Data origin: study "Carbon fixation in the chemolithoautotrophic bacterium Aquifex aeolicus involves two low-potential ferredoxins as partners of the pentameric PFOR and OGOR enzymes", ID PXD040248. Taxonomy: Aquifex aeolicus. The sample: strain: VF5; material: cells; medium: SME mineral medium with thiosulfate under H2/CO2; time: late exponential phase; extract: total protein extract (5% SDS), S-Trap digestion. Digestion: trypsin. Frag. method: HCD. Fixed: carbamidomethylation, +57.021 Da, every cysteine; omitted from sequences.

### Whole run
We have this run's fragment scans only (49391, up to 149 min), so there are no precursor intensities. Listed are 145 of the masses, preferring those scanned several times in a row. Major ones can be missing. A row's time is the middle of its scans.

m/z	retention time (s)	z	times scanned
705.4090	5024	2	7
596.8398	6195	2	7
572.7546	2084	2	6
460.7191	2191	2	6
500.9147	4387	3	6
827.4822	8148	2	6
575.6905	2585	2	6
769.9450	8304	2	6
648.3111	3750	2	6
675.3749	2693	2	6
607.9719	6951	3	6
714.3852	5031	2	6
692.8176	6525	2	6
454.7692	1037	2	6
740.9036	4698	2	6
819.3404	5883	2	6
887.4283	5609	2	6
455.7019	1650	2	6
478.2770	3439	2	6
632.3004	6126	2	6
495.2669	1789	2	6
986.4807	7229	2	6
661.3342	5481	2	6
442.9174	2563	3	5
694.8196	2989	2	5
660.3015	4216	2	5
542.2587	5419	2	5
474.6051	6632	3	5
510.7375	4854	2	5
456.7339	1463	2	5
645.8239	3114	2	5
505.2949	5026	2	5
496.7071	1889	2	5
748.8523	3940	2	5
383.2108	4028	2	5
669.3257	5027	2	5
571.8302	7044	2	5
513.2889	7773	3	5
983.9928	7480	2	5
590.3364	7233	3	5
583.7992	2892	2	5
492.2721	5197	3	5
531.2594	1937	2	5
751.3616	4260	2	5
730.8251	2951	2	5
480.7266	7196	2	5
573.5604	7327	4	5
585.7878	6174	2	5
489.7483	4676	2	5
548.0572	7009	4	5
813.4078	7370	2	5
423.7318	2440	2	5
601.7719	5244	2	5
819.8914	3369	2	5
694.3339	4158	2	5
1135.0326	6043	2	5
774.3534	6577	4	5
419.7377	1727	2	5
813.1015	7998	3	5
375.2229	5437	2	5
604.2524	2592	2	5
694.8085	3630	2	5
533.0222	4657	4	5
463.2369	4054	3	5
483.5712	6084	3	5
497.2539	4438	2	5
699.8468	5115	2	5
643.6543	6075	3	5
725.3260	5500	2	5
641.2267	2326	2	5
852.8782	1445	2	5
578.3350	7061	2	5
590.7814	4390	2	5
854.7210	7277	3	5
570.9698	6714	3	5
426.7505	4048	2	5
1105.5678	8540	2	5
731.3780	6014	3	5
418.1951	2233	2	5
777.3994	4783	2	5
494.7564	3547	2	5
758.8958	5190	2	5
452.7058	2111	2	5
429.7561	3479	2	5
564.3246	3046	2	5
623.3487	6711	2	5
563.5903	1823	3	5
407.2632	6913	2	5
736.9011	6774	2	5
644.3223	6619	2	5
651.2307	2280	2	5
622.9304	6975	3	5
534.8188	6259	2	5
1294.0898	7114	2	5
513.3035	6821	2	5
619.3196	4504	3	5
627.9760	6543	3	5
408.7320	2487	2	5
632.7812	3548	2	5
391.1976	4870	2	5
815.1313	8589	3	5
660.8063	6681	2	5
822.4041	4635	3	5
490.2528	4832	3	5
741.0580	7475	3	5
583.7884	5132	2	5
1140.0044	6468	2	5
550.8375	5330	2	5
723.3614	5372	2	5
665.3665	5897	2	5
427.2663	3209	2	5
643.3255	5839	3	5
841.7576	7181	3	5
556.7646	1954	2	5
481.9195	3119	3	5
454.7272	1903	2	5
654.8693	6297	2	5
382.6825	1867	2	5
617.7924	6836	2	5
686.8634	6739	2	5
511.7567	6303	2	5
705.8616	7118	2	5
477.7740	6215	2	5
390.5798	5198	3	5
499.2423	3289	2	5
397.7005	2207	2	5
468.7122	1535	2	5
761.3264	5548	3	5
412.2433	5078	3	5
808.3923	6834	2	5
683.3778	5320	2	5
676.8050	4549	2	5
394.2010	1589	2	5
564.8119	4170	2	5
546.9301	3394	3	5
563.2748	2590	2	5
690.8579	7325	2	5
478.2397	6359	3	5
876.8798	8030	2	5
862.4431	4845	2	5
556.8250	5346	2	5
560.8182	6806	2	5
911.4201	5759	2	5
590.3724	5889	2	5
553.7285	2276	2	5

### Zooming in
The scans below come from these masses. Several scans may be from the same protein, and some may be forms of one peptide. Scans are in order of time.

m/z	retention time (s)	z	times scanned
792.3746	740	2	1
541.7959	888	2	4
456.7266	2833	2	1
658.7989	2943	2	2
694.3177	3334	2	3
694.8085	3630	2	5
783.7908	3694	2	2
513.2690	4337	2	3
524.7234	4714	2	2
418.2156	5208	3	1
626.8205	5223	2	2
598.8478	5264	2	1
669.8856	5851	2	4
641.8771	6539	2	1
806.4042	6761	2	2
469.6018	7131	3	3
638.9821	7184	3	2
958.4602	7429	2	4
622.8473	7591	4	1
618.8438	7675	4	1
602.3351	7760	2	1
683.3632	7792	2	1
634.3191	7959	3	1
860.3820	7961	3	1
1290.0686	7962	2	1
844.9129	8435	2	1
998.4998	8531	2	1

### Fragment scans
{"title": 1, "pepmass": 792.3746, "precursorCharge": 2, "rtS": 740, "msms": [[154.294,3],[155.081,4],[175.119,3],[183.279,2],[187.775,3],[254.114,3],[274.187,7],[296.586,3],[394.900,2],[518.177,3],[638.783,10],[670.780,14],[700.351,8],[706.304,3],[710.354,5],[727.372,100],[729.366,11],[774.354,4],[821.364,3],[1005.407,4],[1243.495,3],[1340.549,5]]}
What each peak is: none made
Call: unassigned

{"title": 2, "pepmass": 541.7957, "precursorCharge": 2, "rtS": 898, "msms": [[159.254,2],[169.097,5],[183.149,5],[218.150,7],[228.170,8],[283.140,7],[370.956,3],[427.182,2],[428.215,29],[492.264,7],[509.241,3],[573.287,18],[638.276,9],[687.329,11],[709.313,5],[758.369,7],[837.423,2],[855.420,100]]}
What each peak is: 218.150 -> y2 +AK, 573.287 -> y5 +PEE, 687.329 -> y6 +N, 758.369 -> y7 +A, 855.420 -> y8 +P, 428.215 -> y8++, 492.264 -> y9++ +K, 228.170 -> b2 +VK, 169.097 -> int PA, 283.140 -> int PAN, 427.182 -> int PEEA, 638.276 -> int PANPEE
Call: VKPANPEEAK
P(correct): 0.99
Alternatives: n/a

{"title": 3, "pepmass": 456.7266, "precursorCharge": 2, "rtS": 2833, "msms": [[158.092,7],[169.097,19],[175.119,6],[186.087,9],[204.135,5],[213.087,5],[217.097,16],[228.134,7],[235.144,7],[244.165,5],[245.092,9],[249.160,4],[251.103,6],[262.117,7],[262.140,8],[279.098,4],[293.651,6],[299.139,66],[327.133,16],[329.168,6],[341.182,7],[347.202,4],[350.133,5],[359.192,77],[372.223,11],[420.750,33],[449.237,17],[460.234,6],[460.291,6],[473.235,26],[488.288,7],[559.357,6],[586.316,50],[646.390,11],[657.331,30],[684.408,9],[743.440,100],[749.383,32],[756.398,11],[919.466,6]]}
What each peak is: 262.140 -> y2 +DK, 359.192 -> y3 +P, 473.235 -> y4 +N, 586.316 -> y5 +I, 749.383 -> y6 +Y, 327.133 -> b2 +YY, 341.182 -> y3-H2O, 299.139 -> a2, 213.087 -> int PD, 228.134 -> int IN
Call: YYINPDK
P(correct): 0.99
Alternatives: n/a

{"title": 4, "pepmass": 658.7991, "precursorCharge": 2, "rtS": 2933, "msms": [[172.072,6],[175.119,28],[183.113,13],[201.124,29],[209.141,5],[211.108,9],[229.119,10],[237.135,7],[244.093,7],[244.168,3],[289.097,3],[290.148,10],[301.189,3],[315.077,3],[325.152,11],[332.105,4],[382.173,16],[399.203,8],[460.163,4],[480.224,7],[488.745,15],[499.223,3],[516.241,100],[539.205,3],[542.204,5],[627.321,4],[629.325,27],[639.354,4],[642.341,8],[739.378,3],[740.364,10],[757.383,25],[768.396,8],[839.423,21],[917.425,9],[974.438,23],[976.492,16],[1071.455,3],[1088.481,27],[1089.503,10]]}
What each peak is: 175.119 -> y1 +R, 290.148 -> y2 +D, 516.241 -> y4 +PE, 629.325 -> y5 +L, 757.383 -> y6 +Q, 917.425 -> y7 +C, 974.438 -> y8 +G, 1088.481 -> y9 +N, 229.119 -> b2 +EV, 739.378 -> y6-H2O, 740.364 -> y6-NH3, 1071.455 -> y9-NH3, 211.108 -> b2-H2O, 325.152 -> b3-H2O, 382.173 -> b4-H2O, 542.204 -> b5-H2O, 201.124 -> a2, 172.072 -> int NG, 289.097 -> int CQ, 332.105 -> int NGC, 460.163 -> int NGCQ
Call: EVNGCQLPEDR
P(correct): 0.99
Alternatives: n/a

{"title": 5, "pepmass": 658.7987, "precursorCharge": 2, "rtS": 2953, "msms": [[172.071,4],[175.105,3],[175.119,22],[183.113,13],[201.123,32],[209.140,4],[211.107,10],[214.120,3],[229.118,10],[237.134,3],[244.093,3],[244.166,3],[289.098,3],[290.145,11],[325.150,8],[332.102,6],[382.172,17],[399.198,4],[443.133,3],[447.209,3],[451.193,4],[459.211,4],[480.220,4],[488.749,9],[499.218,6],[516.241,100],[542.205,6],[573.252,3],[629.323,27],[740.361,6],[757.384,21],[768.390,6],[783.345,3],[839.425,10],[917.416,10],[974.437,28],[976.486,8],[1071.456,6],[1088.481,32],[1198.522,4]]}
The same precursor as scan 4 and at about the same time. Shared peaks include that scan's y1, y2, y4, y5, y6, y7, y8 and y9.
What each peak is: 175.119 -> y1 +R, 290.145 -> y2 +D, 516.241 -> y4 +PE, 629.323 -> y5 +L, 757.384 -> y6 +Q, 917.416 -> y7 +C, 459.211 -> y7++, 974.437 -> y8 +G, 1088.481 -> y9 +N, 229.118 -> b2 +EV, 499.218 -> y4-NH3, 740.361 -> y6-NH3, 1071.456 -> y9-NH3, 211.107 -> b2-H2O, 325.150 -> b3-H2O, 382.172 -> b4-H2O, 542.205 -> b5-H2O, 783.345 -> b7-H2O, 201.123 -> a2, 172.071 -> int NG, 214.120 -> int VN, 289.098 -> int CQ, 332.102 -> int NGC
Call: EVNGCQLPEDR
P(correct): 0.99
Alternatives: n/a

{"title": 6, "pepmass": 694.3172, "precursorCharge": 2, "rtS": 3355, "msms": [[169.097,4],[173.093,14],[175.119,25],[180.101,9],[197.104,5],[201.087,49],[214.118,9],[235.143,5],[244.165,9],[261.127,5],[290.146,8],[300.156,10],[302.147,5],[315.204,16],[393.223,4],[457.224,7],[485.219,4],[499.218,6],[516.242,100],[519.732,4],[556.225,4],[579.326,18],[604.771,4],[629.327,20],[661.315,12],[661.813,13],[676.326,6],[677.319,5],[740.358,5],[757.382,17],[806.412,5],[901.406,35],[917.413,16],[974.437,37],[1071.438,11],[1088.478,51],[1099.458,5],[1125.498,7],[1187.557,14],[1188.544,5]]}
Against scan 4, the neutral mass is about 71.04 Da heavier. Recurring here: scan 4's y1, y2, y4, y5, y6, y7, y8 and y9. Moved by the same mass: that scan's b2 to 300.156 (b3 here).
What each peak is: 175.119 -> y1 +R, 290.146 -> y2 +D, 516.242 -> y4 +PE, 629.327 -> y5 +L, 757.382 -> y6 +Q, 917.413 -> y7 +C, 974.437 -> y8 +G, 1088.478 -> y9 +N, 1187.557 -> y10 +V, 201.087 -> b2 +AE, 300.156 -> b3 +V, 499.218 -> y4-NH3, 740.358 -> y6-NH3, 173.093 -> a2, 214.118 -> int VN
Call: AEVNGCQLPEDR
P(correct): 0.99
Alternatives: n/a

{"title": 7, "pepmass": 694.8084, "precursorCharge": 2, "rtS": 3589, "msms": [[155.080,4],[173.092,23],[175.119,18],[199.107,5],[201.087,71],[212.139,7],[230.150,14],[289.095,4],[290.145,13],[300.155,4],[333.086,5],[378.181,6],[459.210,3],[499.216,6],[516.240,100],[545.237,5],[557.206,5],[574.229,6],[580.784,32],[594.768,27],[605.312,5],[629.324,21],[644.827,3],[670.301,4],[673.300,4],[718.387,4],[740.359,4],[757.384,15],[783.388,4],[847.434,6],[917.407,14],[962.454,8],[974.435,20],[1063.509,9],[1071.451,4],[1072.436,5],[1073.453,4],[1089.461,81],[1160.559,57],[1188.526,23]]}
Relative to scan 6, this peptide measures about 0.98 Da heavier. Shared peaks include that scan's b3, y1, y2, y4, y5, y6, y7 and y8. Shifted by that mass: scan 6's y9 to 1089.461, y10 to 1188.526.
What each peak is: 175.119 -> y1 +R, 290.145 -> y2 +D, 516.240 -> y4 +PE, 629.324 -> y5 +L, 757.384 -> y6 +Q, 917.407 -> y7 +C, 459.210 -> y7++, 974.435 -> y8 +G, 1089.461 -> y9 +N(+0.98), 545.237 -> y9++, 1188.526 -> y10 +V, 594.768 -> y10++, 201.087 -> b2 +AE, 300.155 -> b3 +V, 499.216 -> y4-NH3, 740.359 -> y6-NH3, 1071.451 -> y9-H2O, 1072.436 -> y9-NH3, 173.092 -> a2, 289.095 -> int CQ, 333.086 -> int N(+0.98)GC
Call: AEVN(+0.98)GCQLPEDR
P(correct): 0.99
Alternatives: n/a

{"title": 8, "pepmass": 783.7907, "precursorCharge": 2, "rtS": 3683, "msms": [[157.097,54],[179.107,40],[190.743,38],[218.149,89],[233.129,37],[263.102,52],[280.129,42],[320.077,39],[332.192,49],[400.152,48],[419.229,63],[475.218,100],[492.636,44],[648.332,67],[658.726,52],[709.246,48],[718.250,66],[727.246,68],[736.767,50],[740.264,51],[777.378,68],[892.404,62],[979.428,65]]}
What each peak is: none made
Call: unknown

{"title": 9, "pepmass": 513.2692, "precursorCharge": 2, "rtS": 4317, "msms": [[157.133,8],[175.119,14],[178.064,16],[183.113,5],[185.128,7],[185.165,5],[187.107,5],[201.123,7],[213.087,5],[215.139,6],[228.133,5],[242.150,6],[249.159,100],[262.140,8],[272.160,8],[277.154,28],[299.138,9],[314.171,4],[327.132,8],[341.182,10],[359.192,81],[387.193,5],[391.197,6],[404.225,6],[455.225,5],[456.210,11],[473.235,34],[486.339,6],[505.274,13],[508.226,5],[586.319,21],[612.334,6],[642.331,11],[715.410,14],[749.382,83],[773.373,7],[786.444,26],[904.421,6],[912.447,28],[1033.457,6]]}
Compared with scan 3, this peptide measures about 113.09 Da heavier. Shared peaks include that scan's y2, y3, y4, y5 and y6.
What each peak is: 262.140 -> y2 +DK, 359.192 -> y3 +P, 473.235 -> y4 +N, 586.319 -> y5 +I, 749.382 -> y6 +Y, 912.447 -> y7 +Y, 277.154 -> b2 +LY, 341.182 -> y3-H2O, 455.225 -> y4-H2O, 456.210 -> y4-NH3, 249.159 -> a2, 213.087 -> int PD, 228.133 -> int IN, 299.138 -> int YY-CO, 327.132 -> int YY, 391.197 -> int YIN
Call: LYYINPDK
P(correct): 0.99
Alternatives: n/a

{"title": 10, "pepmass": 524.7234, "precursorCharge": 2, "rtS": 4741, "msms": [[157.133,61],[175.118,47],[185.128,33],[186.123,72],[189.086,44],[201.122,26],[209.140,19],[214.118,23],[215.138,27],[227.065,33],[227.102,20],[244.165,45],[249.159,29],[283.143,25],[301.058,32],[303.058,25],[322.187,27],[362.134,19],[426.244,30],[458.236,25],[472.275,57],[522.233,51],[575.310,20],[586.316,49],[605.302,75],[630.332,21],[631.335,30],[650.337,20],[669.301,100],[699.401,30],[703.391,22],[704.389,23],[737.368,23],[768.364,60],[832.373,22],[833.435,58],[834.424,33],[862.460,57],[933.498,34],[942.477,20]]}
What each peak is: none made
Call: unassigned

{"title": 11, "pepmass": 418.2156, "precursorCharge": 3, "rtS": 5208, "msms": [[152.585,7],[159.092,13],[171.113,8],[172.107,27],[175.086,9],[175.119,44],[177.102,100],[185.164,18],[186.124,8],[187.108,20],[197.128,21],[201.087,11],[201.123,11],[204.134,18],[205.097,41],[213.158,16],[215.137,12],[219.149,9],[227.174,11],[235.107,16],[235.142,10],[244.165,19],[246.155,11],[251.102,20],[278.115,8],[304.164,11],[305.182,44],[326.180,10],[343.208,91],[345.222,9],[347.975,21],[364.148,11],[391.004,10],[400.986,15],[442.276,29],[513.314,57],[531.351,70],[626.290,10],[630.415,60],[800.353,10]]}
What each peak is: 175.119 -> y1 +R, 246.155 -> y2 +A, 343.208 -> y3 +P, 172.107 -> y3++, 442.276 -> y4 +V, 513.314 -> y5 +A, 278.115 -> b3 +GGY, 326.180 -> y3-NH3, 364.148 -> int YAE
Call: GGYAEYVAVPAR
P(correct): 0.99
Alternatives: n/a
Likely interfering peptide: GFVILTGK/2 at m/z 417.76, with 204.134 -> y2, 205.097 -> b2, 304.164 -> b3, 305.182 -> y3, 531.351 -> y5, 630.415 -> y6

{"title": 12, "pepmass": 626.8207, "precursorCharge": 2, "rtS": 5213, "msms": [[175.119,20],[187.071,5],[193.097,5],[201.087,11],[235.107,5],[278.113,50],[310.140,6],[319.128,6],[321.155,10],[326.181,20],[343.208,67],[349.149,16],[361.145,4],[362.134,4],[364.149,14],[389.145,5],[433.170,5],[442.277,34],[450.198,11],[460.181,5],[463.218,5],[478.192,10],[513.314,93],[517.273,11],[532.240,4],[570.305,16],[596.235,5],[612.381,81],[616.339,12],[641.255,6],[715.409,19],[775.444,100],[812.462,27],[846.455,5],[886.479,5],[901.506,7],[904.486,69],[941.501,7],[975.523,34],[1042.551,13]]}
The same neutral mass as scan 11, at another charge and at about the same time. Shared peaks include that scan's b3, y1, y3, y4 and y5.
What each peak is: 175.119 -> y1 +R, 343.208 -> y3 +PA, 442.277 -> y4 +V, 513.314 -> y5 +A, 612.381 -> y6 +V, 775.444 -> y7 +Y, 904.486 -> y8 +E, 975.523 -> y9 +A, 278.113 -> b3 +GGY, 349.149 -> b4 +A, 478.192 -> b5 +E, 641.255 -> b6 +Y, 326.181 -> y3-NH3, 886.479 -> y8-H2O, 460.181 -> b5-H2O, 321.155 -> a4, 450.198 -> a5, 201.087 -> int AE, 235.107 -> int YA, 364.149 -> int YAE, 463.218 -> int AEYV
Call: GGYAEYVAVPAR
P(correct): 0.99
Alternatives: n/a

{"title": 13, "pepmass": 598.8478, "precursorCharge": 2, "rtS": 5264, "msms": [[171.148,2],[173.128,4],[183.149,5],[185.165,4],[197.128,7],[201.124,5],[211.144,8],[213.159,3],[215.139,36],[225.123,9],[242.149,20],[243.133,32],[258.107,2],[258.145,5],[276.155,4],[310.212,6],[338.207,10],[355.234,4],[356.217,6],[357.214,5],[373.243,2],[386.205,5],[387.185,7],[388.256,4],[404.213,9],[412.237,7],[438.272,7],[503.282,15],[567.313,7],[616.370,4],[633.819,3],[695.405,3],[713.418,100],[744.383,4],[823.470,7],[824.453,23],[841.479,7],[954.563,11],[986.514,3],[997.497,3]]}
What each peak is: 276.155 -> y2 +EK, 404.213 -> y3 +Q, 503.282 -> y4 +V, 616.370 -> y5 +I, 713.418 -> y6 +P, 357.214 -> y6++, 841.479 -> y7 +Q, 954.563 -> y8 +L, 243.133 -> b2 +EL, 356.217 -> b3 +L, 258.145 -> y2-H2O, 386.205 -> y3-H2O, 387.185 -> y3-NH3, 695.405 -> y6-H2O, 823.470 -> y7-H2O, 824.453 -> y7-NH3, 412.237 -> y7-H2O++, 225.123 -> b2-H2O, 338.207 -> b3-H2O, 215.139 -> a2, 183.149 -> int PI-CO, 185.165 -> int IV-CO, 211.144 -> int PI, 213.159 -> int IV, 242.149 -> int LQ, 258.107 -> int QE, 310.212 -> int PIV, 355.234 -> int LLQ, 438.272 -> int QPIV, 567.313 -> int PIVQE
Call: ELLQPIVQEK
P(correct): 0.99
Alternatives: n/a

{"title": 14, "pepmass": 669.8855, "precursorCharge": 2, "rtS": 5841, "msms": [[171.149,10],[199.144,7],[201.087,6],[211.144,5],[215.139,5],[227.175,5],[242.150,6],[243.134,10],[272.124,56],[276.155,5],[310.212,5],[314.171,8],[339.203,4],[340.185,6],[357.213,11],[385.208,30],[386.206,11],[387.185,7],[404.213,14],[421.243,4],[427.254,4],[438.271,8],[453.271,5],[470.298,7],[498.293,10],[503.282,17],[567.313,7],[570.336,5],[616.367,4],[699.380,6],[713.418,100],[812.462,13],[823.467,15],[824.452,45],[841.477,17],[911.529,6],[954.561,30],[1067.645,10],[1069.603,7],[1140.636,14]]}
Relative to scan 13, this peptide measures about 142.08 Da heavier. Recurring here: scan 13's y2, y3, y4, y5, y6, y6++, y7 and y8. Shifted by that mass: scan 13's b2 to 385.208 (b4 here), b3 to 498.293 (b5 here).
What each peak is: 276.155 -> y2 +EK, 404.213 -> y3 +Q, 503.282 -> y4 +V, 616.367 -> y5 +I, 713.418 -> y6 +P, 357.213 -> y6++, 841.477 -> y7 +Q, 421.243 -> y7++, 954.561 -> y8 +L, 1067.645 -> y9 +L, 272.124 -> b3 +AAE, 385.208 -> b4 +L, 498.293 -> b5 +L, 386.206 -> y3-H2O, 387.185 -> y3-NH3, 823.467 -> y7-H2O, 824.452 -> y7-NH3, 470.298 -> a5, 201.087 -> int AE, 211.144 -> int PI, 215.139 -> int EL-CO, 227.175 -> int LL, 242.150 -> int LQ, 243.134 -> int EL, 310.212 -> int PIV, 314.171 -> int AEL, 339.203 -> int LQP, 427.254 -> int AELL, 438.271 -> int QPIV, 567.313 -> int PIVQE
Call: AAELLQPIVQEK
P(correct): 0.99
Alternatives: n/a

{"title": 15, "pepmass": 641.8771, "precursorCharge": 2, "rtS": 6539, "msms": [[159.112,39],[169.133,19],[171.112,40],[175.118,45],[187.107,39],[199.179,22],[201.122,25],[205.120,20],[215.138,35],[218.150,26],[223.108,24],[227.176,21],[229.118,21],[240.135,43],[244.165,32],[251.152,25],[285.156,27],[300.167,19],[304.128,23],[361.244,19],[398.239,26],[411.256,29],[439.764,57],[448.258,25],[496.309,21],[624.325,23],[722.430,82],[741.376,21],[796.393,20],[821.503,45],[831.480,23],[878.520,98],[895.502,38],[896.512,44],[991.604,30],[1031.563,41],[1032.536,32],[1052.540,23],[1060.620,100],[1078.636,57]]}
What each peak is: none made
Call: no reliable match

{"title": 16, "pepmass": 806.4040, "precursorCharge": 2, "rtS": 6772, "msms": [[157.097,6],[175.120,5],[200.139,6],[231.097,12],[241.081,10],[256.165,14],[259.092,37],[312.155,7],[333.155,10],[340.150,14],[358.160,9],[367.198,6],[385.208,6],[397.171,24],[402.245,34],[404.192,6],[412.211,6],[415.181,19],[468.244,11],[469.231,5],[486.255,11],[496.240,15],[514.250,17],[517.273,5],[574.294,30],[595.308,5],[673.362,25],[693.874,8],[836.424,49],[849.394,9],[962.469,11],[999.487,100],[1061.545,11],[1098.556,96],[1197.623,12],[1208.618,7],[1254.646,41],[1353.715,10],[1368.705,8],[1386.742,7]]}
What each peak is: 849.394 -> y8, 962.469 -> y9 +I, 1061.545 -> y10 +V, 1208.618 -> y11 +F, 333.155 -> b3 +AFN, 404.192 -> b4 +A
Call: AFNAFVITTAGNEEK
P(correct): 0.90
Alternatives: n/a

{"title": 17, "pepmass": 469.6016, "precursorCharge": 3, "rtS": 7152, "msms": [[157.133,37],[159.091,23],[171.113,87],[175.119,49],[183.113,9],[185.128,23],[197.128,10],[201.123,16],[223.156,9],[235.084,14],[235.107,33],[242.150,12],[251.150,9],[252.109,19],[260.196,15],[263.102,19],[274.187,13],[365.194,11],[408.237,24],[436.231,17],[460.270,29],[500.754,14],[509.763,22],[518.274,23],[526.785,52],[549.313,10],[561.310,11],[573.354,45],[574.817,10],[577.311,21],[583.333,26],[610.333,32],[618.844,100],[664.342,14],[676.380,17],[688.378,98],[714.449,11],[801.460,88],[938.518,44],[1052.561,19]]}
What each peak is: 175.119 -> y1 +R, 274.187 -> y2 +V, 460.270 -> y3 +W, 573.354 -> y4 +I, 688.378 -> y5 +D, 801.460 -> y6 +L, 938.518 -> y7 +H, 1052.561 -> y8 +N, 526.785 -> y8++, 583.333 -> y9++ +L, 618.844 -> y10++ +A, 171.113 -> b2 +AV, 242.150 -> b3 +A, 518.274 -> y8-NH3++, 574.817 -> y9-NH3++, 610.333 -> y10-NH3++, 157.133 -> int AL-CO, 185.128 -> int AL, 223.156 -> int HL-CO, 251.150 -> int HL, 252.109 -> int NH, 365.194 -> int LNH, 436.231 -> int ALNH, 159.091 -> W immonium
Call: AVALNHLDIWVR
P(correct): 0.99
Alternatives: n/a

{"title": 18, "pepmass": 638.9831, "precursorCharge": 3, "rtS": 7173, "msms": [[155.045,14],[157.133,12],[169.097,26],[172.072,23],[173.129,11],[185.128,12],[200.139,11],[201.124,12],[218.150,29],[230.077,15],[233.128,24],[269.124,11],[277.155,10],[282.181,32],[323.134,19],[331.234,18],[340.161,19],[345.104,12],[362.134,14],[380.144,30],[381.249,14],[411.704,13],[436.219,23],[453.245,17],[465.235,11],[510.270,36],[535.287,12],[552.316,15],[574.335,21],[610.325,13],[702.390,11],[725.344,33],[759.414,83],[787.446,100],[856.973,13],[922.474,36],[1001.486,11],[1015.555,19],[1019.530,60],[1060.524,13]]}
What each peak is: 218.150 -> y2 +AK, 331.234 -> y3 +I, 574.335 -> y5 +GW, 702.390 -> y6 +Q, 759.414 -> y7 +G, 922.474 -> y8 +Y, 1019.530 -> y9 +P, 510.270 -> y9++, 172.072 -> b2 +GN, 269.124 -> b3 +P, 340.161 -> b4 +A, 453.245 -> b5 +L, 552.316 -> b6 +V, 200.139 -> y2-H2O, 201.124 -> y2-NH3, 155.045 -> b2-NH3, 323.134 -> b4-NH3, 436.219 -> b5-NH3, 535.287 -> b6-NH3, 157.133 -> int AL-CO, 169.097 -> int PA, 185.128 -> int AL, 230.077 -> int ND, 282.181 -> int PAL, 345.104 -> int NDD, 381.249 -> int PALV
Call: GNPALVNDDPYGQGWIAK
P(correct): 0.99
Alternatives: n/a

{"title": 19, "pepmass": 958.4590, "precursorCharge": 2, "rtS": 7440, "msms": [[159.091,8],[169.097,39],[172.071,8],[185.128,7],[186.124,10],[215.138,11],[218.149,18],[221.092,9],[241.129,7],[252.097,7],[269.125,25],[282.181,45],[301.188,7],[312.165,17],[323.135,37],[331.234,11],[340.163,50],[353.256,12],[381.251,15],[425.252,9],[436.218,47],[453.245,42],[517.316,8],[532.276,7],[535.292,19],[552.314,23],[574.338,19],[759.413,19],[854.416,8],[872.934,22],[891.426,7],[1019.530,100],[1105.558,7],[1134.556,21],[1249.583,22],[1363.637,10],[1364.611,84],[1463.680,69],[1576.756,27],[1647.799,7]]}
Against scan 18, this peptide measures about 0.98 Da heavier. Shared peaks include that scan's b4, b5, b6, y2, y3, y5, y7 and y9.
What each peak is: 218.149 -> y2 +AK, 331.234 -> y3 +I, 517.316 -> y4 +W, 574.338 -> y5 +G, 759.413 -> y7 +GQ, 1019.530 -> y9 +PY, 1134.556 -> y10 +D, 1249.583 -> y11 +D, 1364.611 -> y12 +N(+0.98), 1463.680 -> y13 +V, 1576.756 -> y14 +L, 1647.799 -> y15 +A, 872.934 -> y16++ +P, 172.071 -> b2 +GN, 269.125 -> b3 +P, 340.163 -> b4 +A, 453.245 -> b5 +L, 552.314 -> b6 +V, 252.097 -> b3-NH3, 323.135 -> b4-NH3, 436.218 -> b5-NH3, 535.292 -> b6-NH3, 241.129 -> a3, 312.165 -> a4, 425.252 -> a5, 169.097 -> int PA, 185.128 -> int AL, 221.092 -> int YG, 282.181 -> int PAL, 381.251 -> int PALV, 159.091 -> W immonium
Call: GNPALVN(+0.98)DDPYGQGWIAK
P(correct): 0.98
Alternatives: n/a

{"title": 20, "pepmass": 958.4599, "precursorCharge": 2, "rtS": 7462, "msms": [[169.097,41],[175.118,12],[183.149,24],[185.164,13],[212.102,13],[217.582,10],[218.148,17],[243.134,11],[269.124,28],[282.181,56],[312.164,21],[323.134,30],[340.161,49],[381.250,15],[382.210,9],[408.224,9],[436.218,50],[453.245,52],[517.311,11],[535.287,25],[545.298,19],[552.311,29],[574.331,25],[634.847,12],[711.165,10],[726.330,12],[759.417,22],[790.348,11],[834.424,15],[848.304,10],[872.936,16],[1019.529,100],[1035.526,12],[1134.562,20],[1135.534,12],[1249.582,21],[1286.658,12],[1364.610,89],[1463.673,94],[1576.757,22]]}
The same precursor as scan 19 and at about the same time. Recurring here: scan 19's y7, y9, y10, y11, y12, y13, y14 and y16++.
What each peak is: 218.148 -> y2 +AK, 517.311 -> y4 +WI, 574.331 -> y5 +G, 759.417 -> y7 +GQ, 1019.529 -> y9 +PY, 1134.562 -> y10 +D, 1249.582 -> y11 +D, 1364.610 -> y12 +N(+0.98), 1463.673 -> y13 +V, 1576.757 -> y14 +L, 872.936 -> y16++ +PA, 269.124 -> b3 +GNP, 340.161 -> b4 +A, 453.245 -> b5 +L, 552.311 -> b6 +V, 323.134 -> b4-NH3, 436.218 -> b5-NH3, 535.287 -> b6-NH3, 312.164 -> a4, 169.097 -> int PA, 212.102 -> int NP, 282.181 -> int PAL, 381.250 -> int PALV
Call: GNPALVN(+0.98)DDPYGQGWIAK
P(correct): 0.98
Alternatives: n/a

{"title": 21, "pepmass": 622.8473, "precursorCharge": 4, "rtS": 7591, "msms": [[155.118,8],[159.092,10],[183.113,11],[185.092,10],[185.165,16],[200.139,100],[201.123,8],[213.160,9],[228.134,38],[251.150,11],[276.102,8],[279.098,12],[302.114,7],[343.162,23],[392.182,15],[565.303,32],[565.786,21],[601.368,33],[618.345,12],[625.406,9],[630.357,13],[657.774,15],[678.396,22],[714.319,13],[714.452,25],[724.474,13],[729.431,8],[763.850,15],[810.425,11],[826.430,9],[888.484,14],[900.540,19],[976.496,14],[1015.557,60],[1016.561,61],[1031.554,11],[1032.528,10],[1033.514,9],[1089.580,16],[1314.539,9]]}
What each peak is: 618.345 -> y6, 976.496 -> y10, 1089.580 -> y11 +L, 888.484 -> y17++, 276.102 -> b3 +M(+15.99)GA
Call: M(+15.99)GALPVKPELPHILGSDVSGVVEK
P(correct): 0.60
Alternatives: none of these (confidence 0.40)

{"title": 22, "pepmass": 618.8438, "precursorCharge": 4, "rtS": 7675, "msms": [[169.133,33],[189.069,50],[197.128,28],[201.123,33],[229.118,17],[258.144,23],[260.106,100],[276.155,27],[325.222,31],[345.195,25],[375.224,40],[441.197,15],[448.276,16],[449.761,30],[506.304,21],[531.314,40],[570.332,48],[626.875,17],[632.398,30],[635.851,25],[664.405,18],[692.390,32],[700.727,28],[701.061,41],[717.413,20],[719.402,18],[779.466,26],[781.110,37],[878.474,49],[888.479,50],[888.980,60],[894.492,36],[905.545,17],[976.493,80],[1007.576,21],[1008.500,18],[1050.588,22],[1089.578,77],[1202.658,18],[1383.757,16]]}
What each peak is: 276.155 -> y2 +EK, 375.224 -> y3 +V, 531.314 -> y5 +GV, 717.413 -> y7 +VS, 976.493 -> y10 +GSD, 1089.578 -> y11 +L, 1202.658 -> y12 +I, 888.479 -> y17++, 1050.588 -> y20++ +PVK, 700.727 -> y20+++, 781.110 -> y23+++ +GAL, 189.069 -> b2 +MG, 260.106 -> b3 +A, 635.851 -> b12++, 692.390 -> b13++ +I, 878.474 -> b17++, 258.144 -> y2-H2O, 169.133 -> int PV-CO, 197.128 -> int PV, 201.123 -> int VE-CO, 229.118 -> int VE, 325.222 -> int PVK, 664.405 -> int PVKPEL, 701.061 -> y20+++ iso1, 888.980 -> y17++ iso1
Call: MGALPVKPELPHILGSDVSGVVEK
P(correct): 0.99
Alternatives: n/a
Likely interfering peptide: ETLDFALSTLK/2 at m/z 619.34, with 448.276 -> y4, 632.398 -> y6, 779.466 -> y7, 894.492 -> y8, 1007.576 -> y9

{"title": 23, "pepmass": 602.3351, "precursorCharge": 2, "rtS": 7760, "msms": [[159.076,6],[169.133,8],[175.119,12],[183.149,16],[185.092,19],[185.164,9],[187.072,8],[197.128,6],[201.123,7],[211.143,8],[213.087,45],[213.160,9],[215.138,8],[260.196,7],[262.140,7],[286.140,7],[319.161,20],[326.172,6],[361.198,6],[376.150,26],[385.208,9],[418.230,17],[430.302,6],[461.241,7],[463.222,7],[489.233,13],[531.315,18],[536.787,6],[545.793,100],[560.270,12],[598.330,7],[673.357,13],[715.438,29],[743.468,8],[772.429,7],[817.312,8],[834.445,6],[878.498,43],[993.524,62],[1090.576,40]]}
What each peak is: 262.140 -> y2 +DK, 319.161 -> y3 +G, 418.230 -> y4 +V, 531.315 -> y5 +L, 715.438 -> y7 +LA, 878.498 -> y8 +Y, 993.524 -> y9 +D, 1090.576 -> y10 +P, 545.793 -> y10++, 211.143 -> b2 +IP, 326.172 -> b3 +D, 489.233 -> b4 +Y, 673.357 -> b6 +LA, 536.787 -> y10-H2O++, 183.149 -> a2, 461.241 -> a4, 185.092 -> int PD-CO, 185.164 -> int LV-CO, 213.087 -> int PD, 213.160 -> int LV, 376.150 -> int PDY, 385.208 -> int LVGD, 463.222 -> int DYLA, 560.270 -> int PDYLA
Call: IPDYLALVGDK
P(correct): 0.99
Alternatives: n/a

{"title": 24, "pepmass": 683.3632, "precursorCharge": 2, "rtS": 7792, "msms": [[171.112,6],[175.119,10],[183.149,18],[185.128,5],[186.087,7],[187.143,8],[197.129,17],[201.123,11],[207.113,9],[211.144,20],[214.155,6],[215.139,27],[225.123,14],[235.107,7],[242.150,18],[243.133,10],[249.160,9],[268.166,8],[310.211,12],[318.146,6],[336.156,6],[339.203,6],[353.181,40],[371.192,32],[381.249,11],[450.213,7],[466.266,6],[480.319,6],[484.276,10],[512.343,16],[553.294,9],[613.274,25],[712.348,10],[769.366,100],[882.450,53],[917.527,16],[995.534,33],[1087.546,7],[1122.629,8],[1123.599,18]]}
What each peak is: 175.119 -> y1 +R, 450.213 -> y4 +MGS, 613.274 -> y5 +Y, 712.348 -> y6 +V, 769.366 -> y7 +G, 882.450 -> y8 +L, 995.534 -> y9 +L, 1123.599 -> y10 +Q, 243.133 -> b2 +EI, 371.192 -> b3 +Q, 484.276 -> b4 +L, 553.294 -> y10-H2O++, 225.123 -> b2-H2O, 353.181 -> b3-H2O, 466.266 -> b4-H2O, 1087.546 -> b10-NH3, 215.139 -> a2, 171.112 -> int LG, 214.155 -> int IQ-CO, 242.150 -> int IQ
Call: EIQLLGVYMGSR
P(correct): 0.99
Alternatives: n/a

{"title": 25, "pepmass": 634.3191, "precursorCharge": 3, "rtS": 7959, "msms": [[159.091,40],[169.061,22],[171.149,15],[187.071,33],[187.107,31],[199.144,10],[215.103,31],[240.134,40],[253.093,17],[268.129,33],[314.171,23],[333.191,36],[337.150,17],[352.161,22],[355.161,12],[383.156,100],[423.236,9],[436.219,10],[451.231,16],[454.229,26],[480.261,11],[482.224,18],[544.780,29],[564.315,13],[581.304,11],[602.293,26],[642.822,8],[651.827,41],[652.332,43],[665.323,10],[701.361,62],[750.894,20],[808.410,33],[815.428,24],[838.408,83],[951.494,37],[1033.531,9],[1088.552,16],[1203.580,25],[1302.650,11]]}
What each peak is: 333.191 -> y2 +WK, 480.261 -> y3 +F, 581.304 -> y4 +T, 838.408 -> y7 +GEA, 951.494 -> y8 +I, 1088.552 -> y9 +H, 544.780 -> y9++, 1203.580 -> y10 +D, 602.293 -> y10++, 1302.650 -> y11 +V, 651.827 -> y11++, 701.361 -> y12++ +V, 750.894 -> y13++ +V, 808.410 -> y14++ +D, 187.071 -> b2 +EG, 642.822 -> y11-H2O++, 169.061 -> b2-H2O, 268.129 -> b3-H2O, 383.156 -> b4-H2O, 482.224 -> b5-H2O, 171.149 -> int VV-CO, 187.107 -> int VD-CO, 199.144 -> int VV, 215.103 -> int VD, 253.093 -> int DH, 314.171 -> int VDV, 352.161 -> int VDH, 451.231 -> int VVDH, 159.091 -> W immonium, 652.332 -> y11++ iso1
Call: EGVDVVVDHIGEATFWK
P(correct): 0.99
Alternatives: n/a

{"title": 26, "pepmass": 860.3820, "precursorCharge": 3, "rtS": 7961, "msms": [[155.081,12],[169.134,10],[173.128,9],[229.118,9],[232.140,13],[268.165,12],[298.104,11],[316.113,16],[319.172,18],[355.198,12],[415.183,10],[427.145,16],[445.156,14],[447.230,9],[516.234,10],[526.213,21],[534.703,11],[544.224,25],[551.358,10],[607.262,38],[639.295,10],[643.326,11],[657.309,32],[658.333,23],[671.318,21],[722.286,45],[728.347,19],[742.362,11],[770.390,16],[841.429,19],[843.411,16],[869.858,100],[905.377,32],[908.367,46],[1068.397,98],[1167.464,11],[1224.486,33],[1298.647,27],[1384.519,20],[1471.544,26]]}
What each peak is: 232.140 -> y2 +GR, 319.172 -> y3 +S, 447.230 -> y4 +Q, 607.262 -> y5 +C, 722.286 -> y6 +D, 908.367 -> y7 +W, 1068.397 -> y8 +C, 534.703 -> y8++, 1167.464 -> y9 +V, 1224.486 -> y10 +G, 1384.519 -> y11 +C, 1471.544 -> y12 +S, 869.858 -> y15++ +PGL, 905.377 -> y16++ +A, 316.113 -> b3 +EGE, 445.156 -> b4 +E, 544.224 -> b5 +V, 657.309 -> b6 +I, 770.390 -> b7 +I, 841.429 -> b8 +A, 298.104 -> b3-H2O, 427.145 -> b4-H2O, 526.213 -> b5-H2O, 639.295 -> b6-H2O, 155.081 -> int PG, 229.118 -> int EV, 268.165 -> int PGL, 355.198 -> int PGLS, 415.183 -> int GEEV
Call: EGEEVIIAPGLSCGVCWDCQSGR
P(correct): 0.99
Alternatives: n/a

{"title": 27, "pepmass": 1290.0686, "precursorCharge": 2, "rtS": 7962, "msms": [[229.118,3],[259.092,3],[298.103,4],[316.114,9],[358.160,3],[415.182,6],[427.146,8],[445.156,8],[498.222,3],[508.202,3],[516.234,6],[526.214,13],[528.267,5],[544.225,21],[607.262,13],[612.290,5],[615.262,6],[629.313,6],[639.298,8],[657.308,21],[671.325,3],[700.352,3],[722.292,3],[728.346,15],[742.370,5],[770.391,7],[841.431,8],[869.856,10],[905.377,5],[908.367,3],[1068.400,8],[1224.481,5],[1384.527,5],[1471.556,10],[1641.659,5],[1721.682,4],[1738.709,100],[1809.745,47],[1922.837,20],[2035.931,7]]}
The same neutral mass as scan 26, at another charge and at about the same time. Recurring here: scan 26's y6, y7, y8, y10, y11, y12, y15++ and y16++.
What each peak is: 607.262 -> y5, 722.292 -> y6 +D, 908.367 -> y7 +W, 1068.400 -> y8 +C, 1224.481 -> y10 +GV, 1384.527 -> y11 +C, 1471.556 -> y12 +S, 1641.659 -> y14 +GL, 1738.709 -> y15 +P, 869.856 -> y15++, 1809.745 -> y16 +A, 905.377 -> y16++, 1922.837 -> y17 +I, 2035.931 -> y18 +I, 316.114 -> b3 +EGE, 445.156 -> b4 +E, 544.225 -> b5 +V, 657.308 -> b6 +I, 770.391 -> b7 +I, 841.431 -> b8 +A, 1721.682 -> y15-NH3, 298.103 -> b3-H2O, 427.146 -> b4-H2O, 526.214 -> b5-H2O, 639.298 -> b6-H2O, 516.234 -> a5, 629.313 -> a6, 229.118 -> int EV, 259.092 -> int EE, 358.160 -> int EEV, 415.182 -> int GEEV
Call: EGEEVIIAPGLSCGVCWDCQSGR
P(correct): 0.99
Alternatives: n/a

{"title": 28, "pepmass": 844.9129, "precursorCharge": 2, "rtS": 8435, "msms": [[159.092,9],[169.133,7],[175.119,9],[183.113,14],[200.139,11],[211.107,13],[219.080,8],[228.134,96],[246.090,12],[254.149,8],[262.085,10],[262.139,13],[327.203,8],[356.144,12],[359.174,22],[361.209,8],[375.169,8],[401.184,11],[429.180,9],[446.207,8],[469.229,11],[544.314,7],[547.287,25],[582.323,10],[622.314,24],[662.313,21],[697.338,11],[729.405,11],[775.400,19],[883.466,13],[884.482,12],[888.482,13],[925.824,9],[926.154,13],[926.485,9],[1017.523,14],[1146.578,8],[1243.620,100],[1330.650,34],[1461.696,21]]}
What each peak is: none made
Call: unassigned

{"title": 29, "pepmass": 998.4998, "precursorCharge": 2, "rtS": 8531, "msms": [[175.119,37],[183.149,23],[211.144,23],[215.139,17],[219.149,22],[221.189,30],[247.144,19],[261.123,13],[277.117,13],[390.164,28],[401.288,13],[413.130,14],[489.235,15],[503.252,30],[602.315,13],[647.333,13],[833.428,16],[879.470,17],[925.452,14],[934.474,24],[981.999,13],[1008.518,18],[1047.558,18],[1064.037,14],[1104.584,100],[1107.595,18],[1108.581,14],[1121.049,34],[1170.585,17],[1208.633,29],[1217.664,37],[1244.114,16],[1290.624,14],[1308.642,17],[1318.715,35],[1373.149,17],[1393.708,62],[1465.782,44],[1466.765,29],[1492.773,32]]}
What each peak is: 175.119 -> y1 +R, 647.333 -> y7, 833.428 -> y9 +SV, 934.474 -> y10 +T, 1047.558 -> y11 +L, 1104.584 -> y12 +G, 1217.664 -> y13 +I, 1318.715 -> y14 +T, 1465.782 -> y15 +F, 413.130 -> b4-H2O
Call: EEDGVFTIGLTSVAAAMAGR selected as M+1
P(correct): 0.90
Alternatives: n/a

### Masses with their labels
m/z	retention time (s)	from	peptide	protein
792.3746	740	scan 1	no label	-
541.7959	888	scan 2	VKPANPEEAK	gcvH5
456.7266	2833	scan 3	YYINPDK	gcvH5
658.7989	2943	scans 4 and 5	EVNGCQLPEDR	gcvH5
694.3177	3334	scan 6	AEVNGCQLPEDR	gcvH5
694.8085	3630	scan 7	AEVN(+0.98)GCQLPEDR	gcvH5
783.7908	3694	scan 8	no label	-
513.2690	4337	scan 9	LYYINPDK	gcvH5
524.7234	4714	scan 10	no label	-
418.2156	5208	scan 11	GGYAEYVAVPAR	adh1
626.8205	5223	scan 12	GGYAEYVAVPAR	adh1
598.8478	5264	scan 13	ELLQPIVQEK	gcvH5
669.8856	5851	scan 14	AAELLQPIVQEK	gcvH5
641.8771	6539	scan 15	no label	-
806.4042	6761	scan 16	AFNAFVITTAGNEEK	adh1
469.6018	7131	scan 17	AVALNHLDIWVR	adh1
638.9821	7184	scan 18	GNPALVNDDPYGQGWIAK	gcvH5
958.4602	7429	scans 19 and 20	GNPALVN(+0.98)DDPYGQGWIAK	gcvH5
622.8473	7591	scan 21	M(+15.99)GALPVKPELPHILGSDVSGVVEK (uncertain)	adh1, if the peptide is right
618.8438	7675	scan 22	MGALPVKPELPHILGSDVSGVVEK	adh1
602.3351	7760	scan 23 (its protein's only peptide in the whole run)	IPDYLALVGDK	aq_1628 (rests on one peptide)
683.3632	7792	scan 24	EIQLLGVYMGSR	adh1
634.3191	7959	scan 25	EGVDVVVDHIGEATFWK	adh1
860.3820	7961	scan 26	EGEEVIIAPGLSCGVCWDCQSGR	adh1
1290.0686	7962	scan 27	EGEEVIIAPGLSCGVCWDCQSGR	adh1
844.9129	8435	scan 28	no label	-
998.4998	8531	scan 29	EEDGVFTIGLTSVAAAMAGR selected as M+1	gcvH5

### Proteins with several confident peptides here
- Scans 2, 3, 4, 5, 6, 7, 9, 13, 14, 18, 19, 20 and 29: 9 peptides of Glycine cleavage system H protein 5 (gcvH5, O66720). These scans cover residues 2-21, 29-48, 96-123 and 132-143 of its 148 residues.
- Scans 11, 12, 16, 17, 22, 24, 25, 26 and 27: 7 peptides of Alcohol dehydrogenase (adh1, O67374). These scans cover residues 37-72, 82-104, 120-131, 190-204, 234-250 and 283-294 of its 343 residues. Scan 21 may belong here too.